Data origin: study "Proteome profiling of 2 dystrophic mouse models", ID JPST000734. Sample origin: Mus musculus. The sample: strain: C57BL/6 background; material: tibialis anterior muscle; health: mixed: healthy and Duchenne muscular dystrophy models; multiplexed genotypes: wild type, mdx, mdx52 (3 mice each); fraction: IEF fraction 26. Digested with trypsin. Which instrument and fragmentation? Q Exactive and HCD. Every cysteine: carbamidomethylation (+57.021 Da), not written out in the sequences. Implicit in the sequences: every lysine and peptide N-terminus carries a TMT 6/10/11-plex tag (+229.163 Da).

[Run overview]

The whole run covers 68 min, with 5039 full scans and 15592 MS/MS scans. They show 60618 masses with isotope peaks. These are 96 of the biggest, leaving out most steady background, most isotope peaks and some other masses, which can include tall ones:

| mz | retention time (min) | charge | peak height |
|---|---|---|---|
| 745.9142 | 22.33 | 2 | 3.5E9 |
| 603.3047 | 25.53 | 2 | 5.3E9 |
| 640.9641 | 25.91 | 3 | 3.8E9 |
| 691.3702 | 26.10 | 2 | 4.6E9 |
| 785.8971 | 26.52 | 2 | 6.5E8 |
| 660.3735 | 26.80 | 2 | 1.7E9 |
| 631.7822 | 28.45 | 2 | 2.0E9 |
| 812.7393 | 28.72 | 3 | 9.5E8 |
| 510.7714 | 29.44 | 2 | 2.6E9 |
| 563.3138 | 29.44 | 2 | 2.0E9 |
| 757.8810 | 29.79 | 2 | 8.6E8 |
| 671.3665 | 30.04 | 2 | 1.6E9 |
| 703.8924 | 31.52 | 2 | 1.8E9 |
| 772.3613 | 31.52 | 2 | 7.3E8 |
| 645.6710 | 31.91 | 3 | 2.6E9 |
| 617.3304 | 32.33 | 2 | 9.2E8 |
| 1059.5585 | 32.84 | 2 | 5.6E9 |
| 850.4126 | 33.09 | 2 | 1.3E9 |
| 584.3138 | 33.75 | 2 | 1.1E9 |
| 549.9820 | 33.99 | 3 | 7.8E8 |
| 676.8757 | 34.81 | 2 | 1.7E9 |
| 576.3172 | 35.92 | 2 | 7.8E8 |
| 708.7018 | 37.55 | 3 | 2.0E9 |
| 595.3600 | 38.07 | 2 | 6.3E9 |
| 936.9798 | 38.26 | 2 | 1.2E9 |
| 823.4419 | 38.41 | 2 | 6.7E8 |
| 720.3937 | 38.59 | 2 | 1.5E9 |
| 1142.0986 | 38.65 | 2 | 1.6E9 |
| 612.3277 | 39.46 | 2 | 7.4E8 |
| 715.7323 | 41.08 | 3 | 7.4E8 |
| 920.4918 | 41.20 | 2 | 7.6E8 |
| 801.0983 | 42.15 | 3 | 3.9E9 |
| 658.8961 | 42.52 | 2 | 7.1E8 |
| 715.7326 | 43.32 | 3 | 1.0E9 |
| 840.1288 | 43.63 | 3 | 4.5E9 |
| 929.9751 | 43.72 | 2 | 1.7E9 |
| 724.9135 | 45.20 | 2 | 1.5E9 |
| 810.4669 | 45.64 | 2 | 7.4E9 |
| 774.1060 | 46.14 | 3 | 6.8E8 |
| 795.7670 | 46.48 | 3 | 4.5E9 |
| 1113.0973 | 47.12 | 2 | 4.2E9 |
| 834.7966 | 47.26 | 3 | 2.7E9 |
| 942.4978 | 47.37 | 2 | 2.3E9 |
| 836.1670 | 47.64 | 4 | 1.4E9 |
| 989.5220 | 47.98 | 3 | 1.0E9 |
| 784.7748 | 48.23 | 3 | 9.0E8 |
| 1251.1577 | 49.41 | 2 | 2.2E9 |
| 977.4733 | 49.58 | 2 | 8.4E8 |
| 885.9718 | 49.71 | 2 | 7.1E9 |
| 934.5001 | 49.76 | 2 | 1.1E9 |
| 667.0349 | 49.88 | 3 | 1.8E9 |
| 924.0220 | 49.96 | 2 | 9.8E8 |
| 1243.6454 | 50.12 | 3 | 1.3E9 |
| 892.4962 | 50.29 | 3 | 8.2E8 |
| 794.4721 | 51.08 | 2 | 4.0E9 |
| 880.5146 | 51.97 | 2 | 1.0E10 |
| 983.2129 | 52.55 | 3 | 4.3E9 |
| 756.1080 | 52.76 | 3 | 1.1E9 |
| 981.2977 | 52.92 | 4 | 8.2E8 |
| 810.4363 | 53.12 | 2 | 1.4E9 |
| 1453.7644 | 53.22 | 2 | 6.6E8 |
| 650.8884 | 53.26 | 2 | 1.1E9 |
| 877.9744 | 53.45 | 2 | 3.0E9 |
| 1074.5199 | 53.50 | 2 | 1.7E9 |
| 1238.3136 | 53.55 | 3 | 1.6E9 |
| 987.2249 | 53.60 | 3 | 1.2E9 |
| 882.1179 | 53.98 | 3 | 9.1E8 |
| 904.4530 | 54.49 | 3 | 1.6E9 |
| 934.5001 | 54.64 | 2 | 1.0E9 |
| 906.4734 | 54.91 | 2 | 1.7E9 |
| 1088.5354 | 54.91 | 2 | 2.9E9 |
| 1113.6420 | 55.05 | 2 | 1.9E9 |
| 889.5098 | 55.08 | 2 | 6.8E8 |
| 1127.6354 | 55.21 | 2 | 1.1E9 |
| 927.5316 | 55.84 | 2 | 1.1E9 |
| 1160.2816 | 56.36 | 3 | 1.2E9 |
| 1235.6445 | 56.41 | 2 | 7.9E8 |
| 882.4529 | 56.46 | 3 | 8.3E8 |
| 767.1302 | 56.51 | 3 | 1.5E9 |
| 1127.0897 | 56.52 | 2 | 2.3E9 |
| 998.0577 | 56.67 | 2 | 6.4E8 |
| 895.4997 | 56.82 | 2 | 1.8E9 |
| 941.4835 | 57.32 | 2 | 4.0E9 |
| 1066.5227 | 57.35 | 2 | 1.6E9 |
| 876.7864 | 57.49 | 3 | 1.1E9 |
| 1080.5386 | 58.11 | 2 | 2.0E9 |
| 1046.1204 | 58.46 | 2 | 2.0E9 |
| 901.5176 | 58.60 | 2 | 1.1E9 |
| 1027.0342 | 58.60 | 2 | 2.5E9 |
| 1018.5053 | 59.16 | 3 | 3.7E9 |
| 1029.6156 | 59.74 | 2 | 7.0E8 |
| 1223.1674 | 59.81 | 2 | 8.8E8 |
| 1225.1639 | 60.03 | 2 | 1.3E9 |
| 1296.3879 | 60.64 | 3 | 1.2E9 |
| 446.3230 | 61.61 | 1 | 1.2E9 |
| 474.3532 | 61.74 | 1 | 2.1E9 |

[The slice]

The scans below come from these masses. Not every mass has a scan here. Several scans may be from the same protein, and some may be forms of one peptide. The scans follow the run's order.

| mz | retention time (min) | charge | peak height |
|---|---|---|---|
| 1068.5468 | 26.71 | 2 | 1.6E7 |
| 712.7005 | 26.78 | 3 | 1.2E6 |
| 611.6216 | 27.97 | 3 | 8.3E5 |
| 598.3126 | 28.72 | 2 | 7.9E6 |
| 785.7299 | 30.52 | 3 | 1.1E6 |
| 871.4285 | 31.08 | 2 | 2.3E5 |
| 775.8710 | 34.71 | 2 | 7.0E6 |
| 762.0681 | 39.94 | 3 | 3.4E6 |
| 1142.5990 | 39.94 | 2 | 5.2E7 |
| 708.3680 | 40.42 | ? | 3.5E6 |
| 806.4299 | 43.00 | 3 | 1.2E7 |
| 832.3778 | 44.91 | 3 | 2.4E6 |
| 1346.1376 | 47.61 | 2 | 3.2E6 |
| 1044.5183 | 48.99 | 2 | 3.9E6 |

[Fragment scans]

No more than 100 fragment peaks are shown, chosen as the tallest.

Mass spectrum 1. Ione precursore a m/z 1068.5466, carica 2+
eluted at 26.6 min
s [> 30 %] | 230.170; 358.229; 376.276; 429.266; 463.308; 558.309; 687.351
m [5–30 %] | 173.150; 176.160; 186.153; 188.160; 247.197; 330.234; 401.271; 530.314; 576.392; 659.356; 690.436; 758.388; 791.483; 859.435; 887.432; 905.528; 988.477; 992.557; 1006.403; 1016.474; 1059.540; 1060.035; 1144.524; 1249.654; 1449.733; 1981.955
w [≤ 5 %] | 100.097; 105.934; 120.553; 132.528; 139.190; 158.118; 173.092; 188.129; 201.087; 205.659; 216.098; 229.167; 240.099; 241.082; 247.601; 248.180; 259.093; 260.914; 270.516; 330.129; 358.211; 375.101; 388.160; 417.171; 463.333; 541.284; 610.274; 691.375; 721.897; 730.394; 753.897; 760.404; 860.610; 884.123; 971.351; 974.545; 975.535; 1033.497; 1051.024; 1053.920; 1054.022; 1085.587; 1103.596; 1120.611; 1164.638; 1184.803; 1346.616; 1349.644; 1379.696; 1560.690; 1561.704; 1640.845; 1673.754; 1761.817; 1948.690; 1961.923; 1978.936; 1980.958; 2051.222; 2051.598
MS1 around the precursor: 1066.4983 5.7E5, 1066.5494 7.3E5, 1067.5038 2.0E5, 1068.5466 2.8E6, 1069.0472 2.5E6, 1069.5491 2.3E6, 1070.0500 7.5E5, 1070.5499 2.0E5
Potential peptides:
- QAEEAEEQSNTNLSK (0.99)
From: Myosin-2 (Myh2, G3UW82)
Annotation: 376.276 (y1+) | 463.308 (y2+) | 576.392 (y3+) | 690.436 (y4+) | 791.483 (y5+) | 905.528 (y6+) | 992.557 (y7+) | 1120.611 (y8+) | 1249.654 (y9+) | 1449.733 (y11+) | 358.229 (b1+) | 429.266 (b2+) | 558.309 (b3+) | 687.351 (b4+) | 758.388 (b5+) | 887.432 (b6+) | 1016.474 (b7+) | 1144.524 (b8+) | 1560.690 (b12+) | 974.545 (y7-H2O+) | 975.535 (y7-NH3+) | 1103.596 (y8-NH3+) | 541.284 (b3-NH3+) | 330.234 (a1+) | 401.271 (a2+) | 530.314 (a3+) | 659.356 (a4+) | 730.394 (a5+) | 859.435 (a6+) | 988.477 (a7+) | 1059.540 (parent-H2O++) | 1060.035 (parent-NH3++) | 173.092 (AE-CO internal) | 201.087 (AE internal) | 216.098 (QS internal) | 241.082 (EE-H2O internal) | 259.093 (EE internal) | 330.129 (AEE internal) | 417.171 (SNTN internal) | 230.170 (whole tag) | 1561.704 (b12+ M+1)

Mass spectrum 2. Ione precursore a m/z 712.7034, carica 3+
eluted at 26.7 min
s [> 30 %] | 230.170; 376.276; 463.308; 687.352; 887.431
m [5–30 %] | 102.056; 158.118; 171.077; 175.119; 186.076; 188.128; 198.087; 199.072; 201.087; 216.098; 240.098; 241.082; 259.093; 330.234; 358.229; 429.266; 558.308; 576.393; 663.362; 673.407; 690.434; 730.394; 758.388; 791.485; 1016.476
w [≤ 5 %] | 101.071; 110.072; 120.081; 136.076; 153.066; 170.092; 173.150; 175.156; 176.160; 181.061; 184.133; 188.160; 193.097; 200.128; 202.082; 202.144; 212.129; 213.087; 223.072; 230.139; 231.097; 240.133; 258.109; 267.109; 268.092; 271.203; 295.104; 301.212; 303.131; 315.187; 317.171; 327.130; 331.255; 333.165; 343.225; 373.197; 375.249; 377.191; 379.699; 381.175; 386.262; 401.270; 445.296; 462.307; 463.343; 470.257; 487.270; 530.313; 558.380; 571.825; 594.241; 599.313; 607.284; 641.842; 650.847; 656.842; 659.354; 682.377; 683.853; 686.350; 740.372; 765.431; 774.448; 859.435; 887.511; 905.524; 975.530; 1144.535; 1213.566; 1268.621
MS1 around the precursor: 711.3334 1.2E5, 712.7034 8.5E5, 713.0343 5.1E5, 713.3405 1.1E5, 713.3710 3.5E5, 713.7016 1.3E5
Same neutral mass as scan 1, at another charge and at about the same time. Recurring here: that scan's b7+, b8+, y1+, y2+, y3+, y4+, y5+ and y6+.
Potential peptides:
- QAEEAEEQSNTNLSK (0.99)
From: Myosin-2 (Myh2, G3UW82)
Annotation: 376.276 (y1+) | 463.308 (y2+) | 576.393 (y3+) | 690.434 (y4+) | 791.485 (y5+) | 905.524 (y6+) | 358.229 (b1+) | 429.266 (b2+) | 558.308 (b3+) | 687.352 (b4+) | 758.388 (b5+) | 887.431 (b6+) | 1016.476 (b7+) | 1144.535 (b8+) | 445.296 (y2-H2O+) | 558.380 (y3-H2O+) | 673.407 (y4-NH3+) | 887.511 (y6-H2O+) | 975.530 (y7-NH3+) | 740.372 (b5-H2O+) | 330.234 (a1+) | 401.270 (a2+) | 530.313 (a3+) | 659.354 (a4+) | 730.394 (a5+) | 859.435 (a6+) | 198.087 (QS-H2O internal) | 201.087 (AE internal) | 202.082 (SN internal) | 216.098 (QS internal) | 231.097 (EE-CO internal) | 240.098 (EQ-H2O internal) | 241.082 (EE-H2O internal) | 258.109 (EQ internal) | 259.093 (EE internal) | 303.131 (SNT internal) | 101.071 (imm(Q)) | 102.056 (imm(E)) | 230.170 (whole tag)

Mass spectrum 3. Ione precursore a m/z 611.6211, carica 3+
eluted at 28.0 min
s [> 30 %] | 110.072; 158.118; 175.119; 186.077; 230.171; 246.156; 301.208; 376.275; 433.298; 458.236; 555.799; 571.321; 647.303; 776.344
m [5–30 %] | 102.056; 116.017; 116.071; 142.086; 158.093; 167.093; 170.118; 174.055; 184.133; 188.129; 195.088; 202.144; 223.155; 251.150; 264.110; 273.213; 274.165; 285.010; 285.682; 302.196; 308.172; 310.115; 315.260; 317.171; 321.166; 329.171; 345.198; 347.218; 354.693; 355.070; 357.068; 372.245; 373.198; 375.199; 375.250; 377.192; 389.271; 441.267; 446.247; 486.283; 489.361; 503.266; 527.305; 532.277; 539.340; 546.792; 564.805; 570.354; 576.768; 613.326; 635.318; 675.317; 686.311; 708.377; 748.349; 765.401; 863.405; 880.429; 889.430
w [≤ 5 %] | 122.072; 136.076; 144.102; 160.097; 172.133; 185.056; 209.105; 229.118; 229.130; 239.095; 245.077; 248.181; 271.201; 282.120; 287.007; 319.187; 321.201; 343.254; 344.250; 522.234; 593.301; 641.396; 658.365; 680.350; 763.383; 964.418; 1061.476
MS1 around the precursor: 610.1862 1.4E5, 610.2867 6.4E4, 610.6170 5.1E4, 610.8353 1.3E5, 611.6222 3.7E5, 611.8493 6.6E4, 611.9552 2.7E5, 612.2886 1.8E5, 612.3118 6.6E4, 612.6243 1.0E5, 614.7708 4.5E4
Potential peptides:
- AACDEIN(+0.98)GHLM(+15.99)EAR (0.90)
From: Nesprin-1 (Syne1, Q6ZWR6)
Annotation: 175.119 (y1+) | 246.156 (y2+) | 375.199 (y3+) | 522.234 (y4+) | 635.318 (y5+) | 301.208 (b1+) | 372.245 (b2+) | 532.277 (b3+) | 647.303 (b4+) | 776.344 (b5+) | 889.430 (b6+) | 1061.476 (b8+) | 158.093 (y1-NH3+) | 229.130 (y2-NH3+) | 458.236 (y4-CH4SO+) | 571.321 (y5-CH4SO+) | 708.377 (y6-CH4SO+) | 765.401 (y7-CH4SO+) | 880.429 (y8-CH4SO+) | 273.213 (a1+) | 344.250 (a2+) | 748.349 (a5+) | 308.172 (GHL internal) | 310.115 (N(+0.98)GH internal) | 102.056 (imm(E)) | 110.072 (imm(H)) | 230.171 (whole tag)

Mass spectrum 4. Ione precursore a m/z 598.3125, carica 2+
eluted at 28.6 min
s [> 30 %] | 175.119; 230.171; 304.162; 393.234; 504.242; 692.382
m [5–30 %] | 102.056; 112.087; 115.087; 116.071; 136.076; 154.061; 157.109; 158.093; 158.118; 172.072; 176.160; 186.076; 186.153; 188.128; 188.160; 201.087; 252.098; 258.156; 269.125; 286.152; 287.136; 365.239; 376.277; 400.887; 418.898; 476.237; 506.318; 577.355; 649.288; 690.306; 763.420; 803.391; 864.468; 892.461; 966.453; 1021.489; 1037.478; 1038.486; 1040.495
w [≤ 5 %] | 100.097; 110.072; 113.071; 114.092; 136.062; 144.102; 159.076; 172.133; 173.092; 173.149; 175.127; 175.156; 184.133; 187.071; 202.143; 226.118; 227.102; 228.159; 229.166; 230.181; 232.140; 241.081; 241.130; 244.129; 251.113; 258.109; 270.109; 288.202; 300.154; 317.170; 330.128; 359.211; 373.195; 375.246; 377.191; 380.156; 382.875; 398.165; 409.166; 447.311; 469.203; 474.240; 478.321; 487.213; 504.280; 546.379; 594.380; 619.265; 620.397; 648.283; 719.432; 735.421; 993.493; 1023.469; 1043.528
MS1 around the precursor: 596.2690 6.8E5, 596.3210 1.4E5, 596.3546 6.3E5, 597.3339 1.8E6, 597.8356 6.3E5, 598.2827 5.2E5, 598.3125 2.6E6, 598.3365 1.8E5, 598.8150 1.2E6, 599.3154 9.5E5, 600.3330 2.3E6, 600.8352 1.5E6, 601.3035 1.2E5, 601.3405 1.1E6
Potential peptides:
- YLADAEER (0.99)
From: OTU domain-containing protein 7B (Otud7b, B2RUR8)
Annotation: 175.119 (y1+) | 304.162 (y2+) | 504.242 (y4+) | 619.265 (y5+) | 690.306 (y6+) | 803.391 (y7+) | 393.234 (b1+) | 506.318 (b2+) | 577.355 (b3+) | 692.382 (b4+) | 763.420 (b5+) | 892.461 (b6+) | 157.109 (y1-H2O+) | 158.093 (y1-NH3+) | 286.152 (y2-H2O+) | 287.136 (y2-NH3+) | 487.213 (y4-NH3+) | 365.239 (a1+) | 478.321 (a2+) | 735.421 (a5+) | 864.468 (a6+) | 159.076 (AD-CO internal) | 173.092 (AE-CO internal) | 187.071 (AD internal) | 201.087 (AE internal) | 258.109 (ADA internal) | 300.154 (LAD internal) | 330.128 (AEE internal) | 102.056 (imm(E)) | 112.087 (imm(R-NH3)) | 136.076 (imm(Y)) | 230.171 (whole tag)

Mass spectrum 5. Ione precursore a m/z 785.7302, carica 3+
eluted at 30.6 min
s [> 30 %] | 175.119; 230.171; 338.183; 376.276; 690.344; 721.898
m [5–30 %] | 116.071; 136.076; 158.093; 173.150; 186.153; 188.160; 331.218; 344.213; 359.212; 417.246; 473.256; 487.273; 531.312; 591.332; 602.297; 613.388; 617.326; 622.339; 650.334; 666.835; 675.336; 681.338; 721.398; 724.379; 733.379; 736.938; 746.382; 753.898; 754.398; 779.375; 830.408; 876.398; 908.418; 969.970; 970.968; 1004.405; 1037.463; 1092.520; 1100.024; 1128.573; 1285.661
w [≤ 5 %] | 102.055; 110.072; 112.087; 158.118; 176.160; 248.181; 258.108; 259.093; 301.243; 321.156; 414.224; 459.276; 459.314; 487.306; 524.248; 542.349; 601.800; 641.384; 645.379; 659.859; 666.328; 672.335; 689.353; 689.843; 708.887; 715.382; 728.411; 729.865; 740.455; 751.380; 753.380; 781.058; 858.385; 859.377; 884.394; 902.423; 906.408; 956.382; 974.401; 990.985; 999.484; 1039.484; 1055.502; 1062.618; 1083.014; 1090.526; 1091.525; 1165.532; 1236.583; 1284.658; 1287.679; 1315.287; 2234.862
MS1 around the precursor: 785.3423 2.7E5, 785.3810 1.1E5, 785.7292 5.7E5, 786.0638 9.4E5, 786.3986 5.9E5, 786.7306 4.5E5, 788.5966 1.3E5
Potential peptides:
- EQYEEEQESKAELQ(+0.98)R (0.98)
From: Myosin-2 (Myh2, G3UW82)
Annotation: 175.119 (y1+) | 417.246 (y3+) | 617.326 (y5+) | 531.312 (y7++) | 659.859 (y9++) | 724.379 (y10++) | 666.328 (y14+++) | 359.212 (b1+) | 487.273 (b2+) | 650.334 (b3+) | 779.375 (b4+) | 908.418 (b5+) | 1037.463 (b6+) | 1165.532 (b7+) | 969.970 (b12++) | 158.093 (y1-NH3+) | 715.382 (y10-H2O++) | 331.218 (a1+) | 459.276 (a2+) | 622.339 (a3+) | 751.380 (a4+) | 645.379 (ESKA internal) | 102.055 (imm(E)) | 112.087 (imm(R-NH3)) | 136.076 (imm(Y)) | 230.171 (whole tag)

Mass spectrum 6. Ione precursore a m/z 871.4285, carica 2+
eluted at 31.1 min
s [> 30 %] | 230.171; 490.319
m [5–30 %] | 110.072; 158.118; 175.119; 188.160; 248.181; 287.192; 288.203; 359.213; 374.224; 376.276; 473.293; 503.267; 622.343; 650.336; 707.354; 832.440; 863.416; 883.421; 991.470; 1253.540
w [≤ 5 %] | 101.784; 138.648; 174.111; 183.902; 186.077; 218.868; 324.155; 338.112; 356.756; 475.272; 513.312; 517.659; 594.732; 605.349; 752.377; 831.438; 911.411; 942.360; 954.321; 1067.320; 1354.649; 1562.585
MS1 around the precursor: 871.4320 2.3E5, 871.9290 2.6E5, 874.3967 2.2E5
Potential peptides:
- GSEFTCPEDNK (0.99)
From: Filamin-A-interacting protein 1 (Filip1, Q9CS72)
Annotation: 376.276 (y1+) | 490.319 (y2+) | 605.349 (y3+) | 831.438 (y5+) | 991.470 (y6+) | 287.192 (b1+) | 374.224 (b2+) | 503.267 (b3+) | 650.336 (b4+) | 911.411 (b6+) | 473.293 (y2-NH3+) | 475.272 (a3+) | 622.343 (a4+) | 883.421 (a6+) | 230.171 (whole tag)

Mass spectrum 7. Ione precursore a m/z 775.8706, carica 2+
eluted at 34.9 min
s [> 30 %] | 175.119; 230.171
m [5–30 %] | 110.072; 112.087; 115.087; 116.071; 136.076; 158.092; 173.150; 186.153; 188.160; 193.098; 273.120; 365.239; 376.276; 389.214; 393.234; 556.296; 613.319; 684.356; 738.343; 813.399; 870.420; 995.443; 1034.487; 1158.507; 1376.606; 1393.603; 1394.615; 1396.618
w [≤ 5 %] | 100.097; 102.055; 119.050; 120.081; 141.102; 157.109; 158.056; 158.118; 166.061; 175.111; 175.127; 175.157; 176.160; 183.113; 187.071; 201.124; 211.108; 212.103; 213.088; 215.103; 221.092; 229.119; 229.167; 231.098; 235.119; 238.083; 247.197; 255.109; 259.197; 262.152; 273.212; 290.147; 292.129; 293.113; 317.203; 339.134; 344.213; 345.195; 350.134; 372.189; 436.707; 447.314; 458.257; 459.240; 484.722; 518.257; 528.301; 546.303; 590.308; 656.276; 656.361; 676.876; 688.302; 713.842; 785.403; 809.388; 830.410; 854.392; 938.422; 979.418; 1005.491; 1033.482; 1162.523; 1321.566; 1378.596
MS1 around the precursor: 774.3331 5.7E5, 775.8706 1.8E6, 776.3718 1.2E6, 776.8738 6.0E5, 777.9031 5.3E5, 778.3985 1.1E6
Potential peptides:
- YYGAEGYEVDR (0.99)
From: ATP-binding cassette sub-family B member 6 (Abcb6, Q9DC29)
Annotation: 175.119 (y1+) | 290.147 (y2+) | 389.214 (y3+) | 518.257 (y4+) | 738.343 (y6+) | 938.422 (y8+) | 995.443 (y9+) | 1158.507 (y10+) | 393.234 (b1+) | 556.296 (b2+) | 613.319 (b3+) | 684.356 (b4+) | 813.399 (b5+) | 870.420 (b6+) | 1033.482 (b7+) | 1162.523 (b8+) | 157.109 (y1-H2O+) | 158.092 (y1-NH3+) | 273.120 (y2-NH3+) | 372.189 (y3-NH3+) | 365.239 (a1+) | 528.301 (a2+) | 656.361 (a4+) | 785.403 (a5+) | 1005.491 (a7+) | 187.071 (EG internal) | 193.098 (YG-CO internal) | 201.124 (EV-CO internal) | 211.108 (EV-H2O internal) | 215.103 (VD internal) | 221.092 (YG internal) | 229.119 (EV internal) | 292.129 (YGA internal) | 293.113 (YE internal) | 350.134 (EGY internal) | 102.055 (imm(E)) | 112.087 (imm(R-NH3)) | 136.076 (imm(Y)) | 230.171 (whole tag) | 1034.487 (b7+ M+1)

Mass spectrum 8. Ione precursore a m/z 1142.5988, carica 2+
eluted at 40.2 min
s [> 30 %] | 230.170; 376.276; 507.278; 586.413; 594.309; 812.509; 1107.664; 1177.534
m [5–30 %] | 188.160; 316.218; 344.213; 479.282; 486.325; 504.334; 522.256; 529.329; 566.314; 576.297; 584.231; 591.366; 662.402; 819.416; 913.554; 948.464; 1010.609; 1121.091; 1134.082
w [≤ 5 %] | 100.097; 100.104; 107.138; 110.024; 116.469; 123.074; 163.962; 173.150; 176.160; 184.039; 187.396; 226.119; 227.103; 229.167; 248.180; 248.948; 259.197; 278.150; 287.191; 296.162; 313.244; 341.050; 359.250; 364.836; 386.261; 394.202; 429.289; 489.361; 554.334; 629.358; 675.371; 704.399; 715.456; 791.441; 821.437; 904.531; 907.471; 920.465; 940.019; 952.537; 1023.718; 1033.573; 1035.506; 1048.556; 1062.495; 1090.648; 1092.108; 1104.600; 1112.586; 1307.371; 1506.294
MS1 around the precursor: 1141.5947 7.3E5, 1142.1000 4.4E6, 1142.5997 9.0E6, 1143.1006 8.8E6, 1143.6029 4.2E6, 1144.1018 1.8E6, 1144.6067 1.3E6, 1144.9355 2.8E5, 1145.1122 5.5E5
Potential peptides:
- GGYSPQEGGDPPTPEPLK (0.99)
From: Caveolae-associated protein 4 (Cavin4, A2AMM0)
Annotation: 376.276 (y1+) | 489.361 (y2+) | 586.413 (y3+) | 715.456 (y4+) | 812.509 (y5+) | 913.554 (y6+) | 1010.609 (y7+) | 1107.664 (y8+) | 287.191 (b1+) | 344.213 (b2+) | 507.278 (b3+) | 594.309 (b4+) | 819.416 (b6+) | 948.464 (b7+) | 1177.534 (b10+) | 359.250 (y1-NH3+) | 576.297 (b4-H2O+) | 259.197 (a1+) | 316.218 (a2+) | 479.282 (a3+) | 566.314 (a4+) | 920.465 (a7+) | 1134.082 (parent-NH3++) | 226.119 (PQ internal) | 227.103 (PE internal) | 278.150 (PPT-H2O internal) | 296.162 (PPT internal) | 522.256 (PPTPE internal) | 584.231 (PQEGGD internal) | 230.170 (whole tag)

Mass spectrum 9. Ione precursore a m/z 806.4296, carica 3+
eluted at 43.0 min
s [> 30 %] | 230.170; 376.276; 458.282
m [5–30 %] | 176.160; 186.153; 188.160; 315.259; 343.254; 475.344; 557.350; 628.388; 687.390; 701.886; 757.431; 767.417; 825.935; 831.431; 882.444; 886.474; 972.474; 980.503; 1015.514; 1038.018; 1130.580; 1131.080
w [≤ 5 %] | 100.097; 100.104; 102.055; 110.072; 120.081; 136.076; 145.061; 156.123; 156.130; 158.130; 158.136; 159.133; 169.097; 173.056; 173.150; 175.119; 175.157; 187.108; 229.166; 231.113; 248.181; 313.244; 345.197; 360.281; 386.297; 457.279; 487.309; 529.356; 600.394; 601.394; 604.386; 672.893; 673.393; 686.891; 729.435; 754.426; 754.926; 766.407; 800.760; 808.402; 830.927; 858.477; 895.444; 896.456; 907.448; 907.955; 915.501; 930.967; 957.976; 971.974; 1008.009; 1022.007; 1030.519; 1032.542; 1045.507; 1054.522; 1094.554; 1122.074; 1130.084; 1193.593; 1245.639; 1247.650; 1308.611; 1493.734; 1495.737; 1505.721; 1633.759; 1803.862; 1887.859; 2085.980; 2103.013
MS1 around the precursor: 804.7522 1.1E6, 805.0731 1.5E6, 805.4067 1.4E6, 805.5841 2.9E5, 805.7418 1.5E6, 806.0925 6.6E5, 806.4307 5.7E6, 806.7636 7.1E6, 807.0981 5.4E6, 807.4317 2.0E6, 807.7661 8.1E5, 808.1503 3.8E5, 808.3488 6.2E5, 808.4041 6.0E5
Potential peptides:
- IDVAEEEKYDM(+31.99)EVK (0.90)
From: Troponin I, fast skeletal muscle (Tnni2, P13412)
Annotation: 376.276 (y1+) | 475.344 (y2+) | 604.386 (y3+) | 767.417 (y4+) | 882.444 (y5+) | 1045.507 (y6+) | 701.886 (y7++) | 766.407 (y8++) | 830.927 (y9++) | 895.444 (y10++) | 930.967 (y11++) | 980.503 (y12++) | 1038.018 (y13++) | 343.254 (b1+) | 458.282 (b2+) | 557.350 (b3+) | 628.388 (b4+) | 757.431 (b5+) | 886.474 (b6+) | 1015.514 (b7+) | 686.891 (b8++) | 825.935 (b10++) | 907.448 (b11++) | 971.974 (b12++) | 315.259 (a1+) | 529.356 (a3+) | 600.394 (a4+) | 729.435 (a5+) | 858.477 (a6+) | 800.760 (parent-NH3+++) | 487.309 (EK internal) | 102.055 (imm(E)) | 136.076 (imm(Y)) | 230.170 (whole tag) | 687.390 (b8++ M+1) | 831.431 (y9++ M+1) | 907.955 (b11++ M+1) | 972.474 (b12++ M+1)

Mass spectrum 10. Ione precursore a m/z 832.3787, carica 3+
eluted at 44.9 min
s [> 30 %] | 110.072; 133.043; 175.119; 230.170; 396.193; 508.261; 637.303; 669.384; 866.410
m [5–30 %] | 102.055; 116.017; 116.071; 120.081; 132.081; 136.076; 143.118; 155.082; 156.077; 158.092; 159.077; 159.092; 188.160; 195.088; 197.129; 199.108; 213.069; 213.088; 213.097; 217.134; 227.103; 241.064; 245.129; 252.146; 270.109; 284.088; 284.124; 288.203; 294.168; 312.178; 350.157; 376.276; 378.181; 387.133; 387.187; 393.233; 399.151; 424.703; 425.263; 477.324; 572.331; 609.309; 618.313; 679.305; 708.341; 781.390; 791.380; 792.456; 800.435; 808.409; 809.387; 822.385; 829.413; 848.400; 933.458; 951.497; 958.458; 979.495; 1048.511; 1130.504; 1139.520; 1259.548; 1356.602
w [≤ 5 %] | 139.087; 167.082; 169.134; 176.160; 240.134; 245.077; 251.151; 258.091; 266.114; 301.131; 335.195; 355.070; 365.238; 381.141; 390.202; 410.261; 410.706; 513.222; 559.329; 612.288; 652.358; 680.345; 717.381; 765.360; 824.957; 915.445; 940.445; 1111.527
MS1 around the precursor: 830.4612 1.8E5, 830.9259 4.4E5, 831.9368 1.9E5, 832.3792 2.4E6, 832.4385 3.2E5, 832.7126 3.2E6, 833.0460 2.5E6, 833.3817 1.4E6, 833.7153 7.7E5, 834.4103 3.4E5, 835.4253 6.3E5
Potential peptides:
- YDEATGLCPEGDECPFLHR (0.99)
From: RING finger protein unkempt homolog (Unk, Q8BL48)
Annotation: 175.119 (y1+) | 312.178 (y2+) | 425.263 (y3+) | 572.331 (y4+) | 669.384 (y5+) | 335.195 (y5++) | 829.413 (y6+) | 958.458 (y7+) | 1130.504 (y9+) | 1259.548 (y10+) | 1356.602 (y11+) | 393.233 (b1+) | 508.261 (b2+) | 637.303 (b3+) | 708.341 (b4+) | 809.387 (b5+) | 866.410 (b6+) | 979.495 (b7+) | 1139.520 (b8+) | 158.092 (y1-NH3+) | 294.168 (y2-H2O+) | 652.358 (y5-NH3+) | 940.445 (y7-H2O+) | 791.380 (b5-H2O+) | 848.400 (b6-H2O+) | 365.238 (a1+) | 609.309 (a3+) | 680.345 (a4+) | 781.390 (a5+) | 951.497 (a7+) | 1111.527 (a8+) | 159.077 (TG internal) | 199.108 (PE-CO internal) | 217.134 (PF-CO internal) | 227.103 (PE internal) | 245.077 (DE internal) | 245.129 (PF internal) | 251.151 (LH internal) | 258.091 (CP internal) | 266.114 (PEG-H2O internal) | 284.124 (PEG internal) | 387.133 (CPE internal) | 399.151 (PEGD internal) | 102.055 (imm(E)) | 110.072 (imm(H)) | 120.081 (imm(F)) | 133.043 (imm(C(cam))) | 136.076 (imm(Y)) | 230.170 (whole tag)

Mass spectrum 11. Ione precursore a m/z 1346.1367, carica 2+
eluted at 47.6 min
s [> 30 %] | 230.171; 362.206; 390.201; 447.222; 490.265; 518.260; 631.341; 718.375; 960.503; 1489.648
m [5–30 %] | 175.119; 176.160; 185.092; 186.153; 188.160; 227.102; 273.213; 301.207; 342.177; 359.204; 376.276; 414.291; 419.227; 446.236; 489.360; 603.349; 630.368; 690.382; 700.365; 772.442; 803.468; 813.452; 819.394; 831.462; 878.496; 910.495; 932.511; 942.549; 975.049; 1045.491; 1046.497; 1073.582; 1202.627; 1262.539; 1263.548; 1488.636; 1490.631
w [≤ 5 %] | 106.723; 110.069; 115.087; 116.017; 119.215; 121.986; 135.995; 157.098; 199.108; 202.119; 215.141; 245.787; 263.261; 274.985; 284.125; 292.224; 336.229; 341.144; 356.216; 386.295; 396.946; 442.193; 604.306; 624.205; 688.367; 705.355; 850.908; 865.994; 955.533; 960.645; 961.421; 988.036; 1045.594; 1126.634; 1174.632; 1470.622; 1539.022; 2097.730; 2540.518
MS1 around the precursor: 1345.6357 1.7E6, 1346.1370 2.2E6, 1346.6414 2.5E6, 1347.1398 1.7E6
Potential peptides:
- CGALSLELEPEGCPENTGTSPSR isolated at M+1 (0.99)
From: Heat shock 70 kDa protein 12B (Hspa12b, Q9CZJ2)
Annotation: 175.119 (y1+) | 359.204 (y3+) | 446.236 (y4+) | 604.306 (y6+) | 705.355 (y7+) | 819.394 (y8+) | 1045.491 (y10+) | 1262.539 (y12+) | 1488.636 (y14+) | 390.201 (b1+) | 447.222 (b2+) | 518.260 (b3+) | 631.341 (b4+) | 718.375 (b5+) | 831.462 (b6+) | 960.503 (b7+) | 1073.582 (b8+) | 1202.627 (b9+) | 342.177 (y3-NH3+) | 1470.622 (y14-H2O+) | 700.365 (b5-H2O+) | 813.452 (b6-H2O+) | 362.206 (a1+) | 419.227 (a2+) | 490.265 (a3+) | 603.349 (a4+) | 690.382 (a5+) | 803.468 (a6+) | 932.511 (a7+) | 1045.594 (a8+) | 1174.632 (a9+) | 157.098 (SP-CO internal) | 185.092 (SP internal) | 199.108 (EP-CO internal) | 227.102 (EP internal) | 284.125 (PEG internal) | 341.144 (PEN internal) | 356.216 (LEL internal) | 442.193 (PENT internal) | 230.171 (whole tag) | 1046.497 (y10+ M+1) | 1263.548 (y12+ M+1) | 1489.648 (y14+ M+1)

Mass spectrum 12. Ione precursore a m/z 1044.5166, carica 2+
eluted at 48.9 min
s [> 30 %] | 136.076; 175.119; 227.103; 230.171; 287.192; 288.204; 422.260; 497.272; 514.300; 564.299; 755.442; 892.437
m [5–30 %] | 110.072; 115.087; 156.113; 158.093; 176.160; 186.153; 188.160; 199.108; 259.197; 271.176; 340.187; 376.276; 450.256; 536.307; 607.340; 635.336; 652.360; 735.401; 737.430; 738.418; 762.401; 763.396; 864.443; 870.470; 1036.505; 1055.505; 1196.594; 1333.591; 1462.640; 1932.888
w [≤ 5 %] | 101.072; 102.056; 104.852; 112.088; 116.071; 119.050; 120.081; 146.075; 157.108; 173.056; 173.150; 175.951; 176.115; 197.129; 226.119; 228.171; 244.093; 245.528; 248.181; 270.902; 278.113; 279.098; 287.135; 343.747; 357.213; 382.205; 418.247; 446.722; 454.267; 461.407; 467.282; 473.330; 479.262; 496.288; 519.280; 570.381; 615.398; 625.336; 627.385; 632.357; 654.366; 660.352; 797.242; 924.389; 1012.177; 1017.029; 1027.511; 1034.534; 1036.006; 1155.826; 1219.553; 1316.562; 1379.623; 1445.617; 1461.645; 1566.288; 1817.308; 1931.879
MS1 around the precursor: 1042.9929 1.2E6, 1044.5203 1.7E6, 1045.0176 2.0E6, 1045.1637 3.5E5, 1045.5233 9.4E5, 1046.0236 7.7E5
Potential peptides:
- GYNAQEYYDQIPELR (0.75)
- something else (0.25)
Annotation: 175.119 (y1+) | 288.204 (y2+) | 514.300 (y4+) | 627.385 (y5+) | 755.442 (y6+) | 870.470 (y7+) | 1196.594 (y9+) | 287.192 (b1+) | 450.256 (b2+) | 564.299 (b3+) | 635.336 (b4+) | 763.396 (b5+) | 892.437 (b6+) | 1055.505 (b7+) | 1333.591 (b9+) | 1461.645 (b10+) | 157.108 (y1-H2O+) | 158.093 (y1-NH3+) | 271.176 (y2-NH3+) | 496.288 (y4-H2O+) | 497.272 (y4-NH3+) | 737.430 (y6-H2O+) | 738.418 (y6-NH3+) | 1316.562 (b9-NH3+) | 259.197 (a1+) | 422.260 (a2+) | 536.307 (a3+) | 607.340 (a4+) | 735.401 (a5+) | 864.443 (a6+) | 1027.511 (a7+) | 1036.006 (parent-NH3++) | 199.108 (PE-CO internal) | 227.103 (PE internal) | 244.093 (DQ internal) | 278.113 (YN internal) | 279.098 (YD internal) | 340.187 (IPE internal) | 101.072 (imm(Q)) | 102.056 (imm(E)) | 112.088 (imm(R-NH3)) | 136.076 (imm(Y)) | 230.171 (whole tag)

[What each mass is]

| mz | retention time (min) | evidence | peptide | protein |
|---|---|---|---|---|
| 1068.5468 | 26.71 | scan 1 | QAEEAEEQSNTNLSK | Myh2 |
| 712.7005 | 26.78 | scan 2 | QAEEAEEQSNTNLSK | Myh2 |
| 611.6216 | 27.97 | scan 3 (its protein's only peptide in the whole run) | AACDEIN(+0.98)GHLM(+15.99)EAR | Syne1 (rests on one peptide) |
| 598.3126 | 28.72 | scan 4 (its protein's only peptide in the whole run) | YLADAEER | Otud7b (rests on one peptide) |
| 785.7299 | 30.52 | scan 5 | EQYEEEQESKAELQ(+0.98)R | Myh2 |
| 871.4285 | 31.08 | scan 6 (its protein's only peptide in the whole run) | GSEFTCPEDNK | Filip1 (rests on one peptide) |
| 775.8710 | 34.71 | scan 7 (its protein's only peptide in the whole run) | YYGAEGYEVDR | Abcb6 (rests on one peptide) |
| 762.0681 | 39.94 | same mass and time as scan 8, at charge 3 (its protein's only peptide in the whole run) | GGYSPQEGGDPPTPEPLK | Cavin4 (rests on one peptide) |
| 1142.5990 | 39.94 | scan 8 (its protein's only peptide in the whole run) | GGYSPQEGGDPPTPEPLK | Cavin4 (rests on one peptide) |
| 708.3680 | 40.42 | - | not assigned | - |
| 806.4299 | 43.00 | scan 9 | IDVAEEEKYDM(+31.99)EVK | Tnni2 |
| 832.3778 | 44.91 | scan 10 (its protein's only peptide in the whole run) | YDEATGLCPEGDECPFLHR | Unk (rests on one peptide) |
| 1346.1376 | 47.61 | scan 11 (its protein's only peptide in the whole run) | CGALSLELEPEGCPENTGTSPSR isolated at M+1 | Hspa12b (rests on one peptide) |
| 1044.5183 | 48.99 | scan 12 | GYNAQEYYDQIPELR (uncertain) | - |

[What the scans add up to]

- Scans 1, 2 and 5: 2 peptides of Myosin-2 (Myh2, G3UW82). These scans cover residues 1352-1366 and 1888-1902 of its 1942 residues.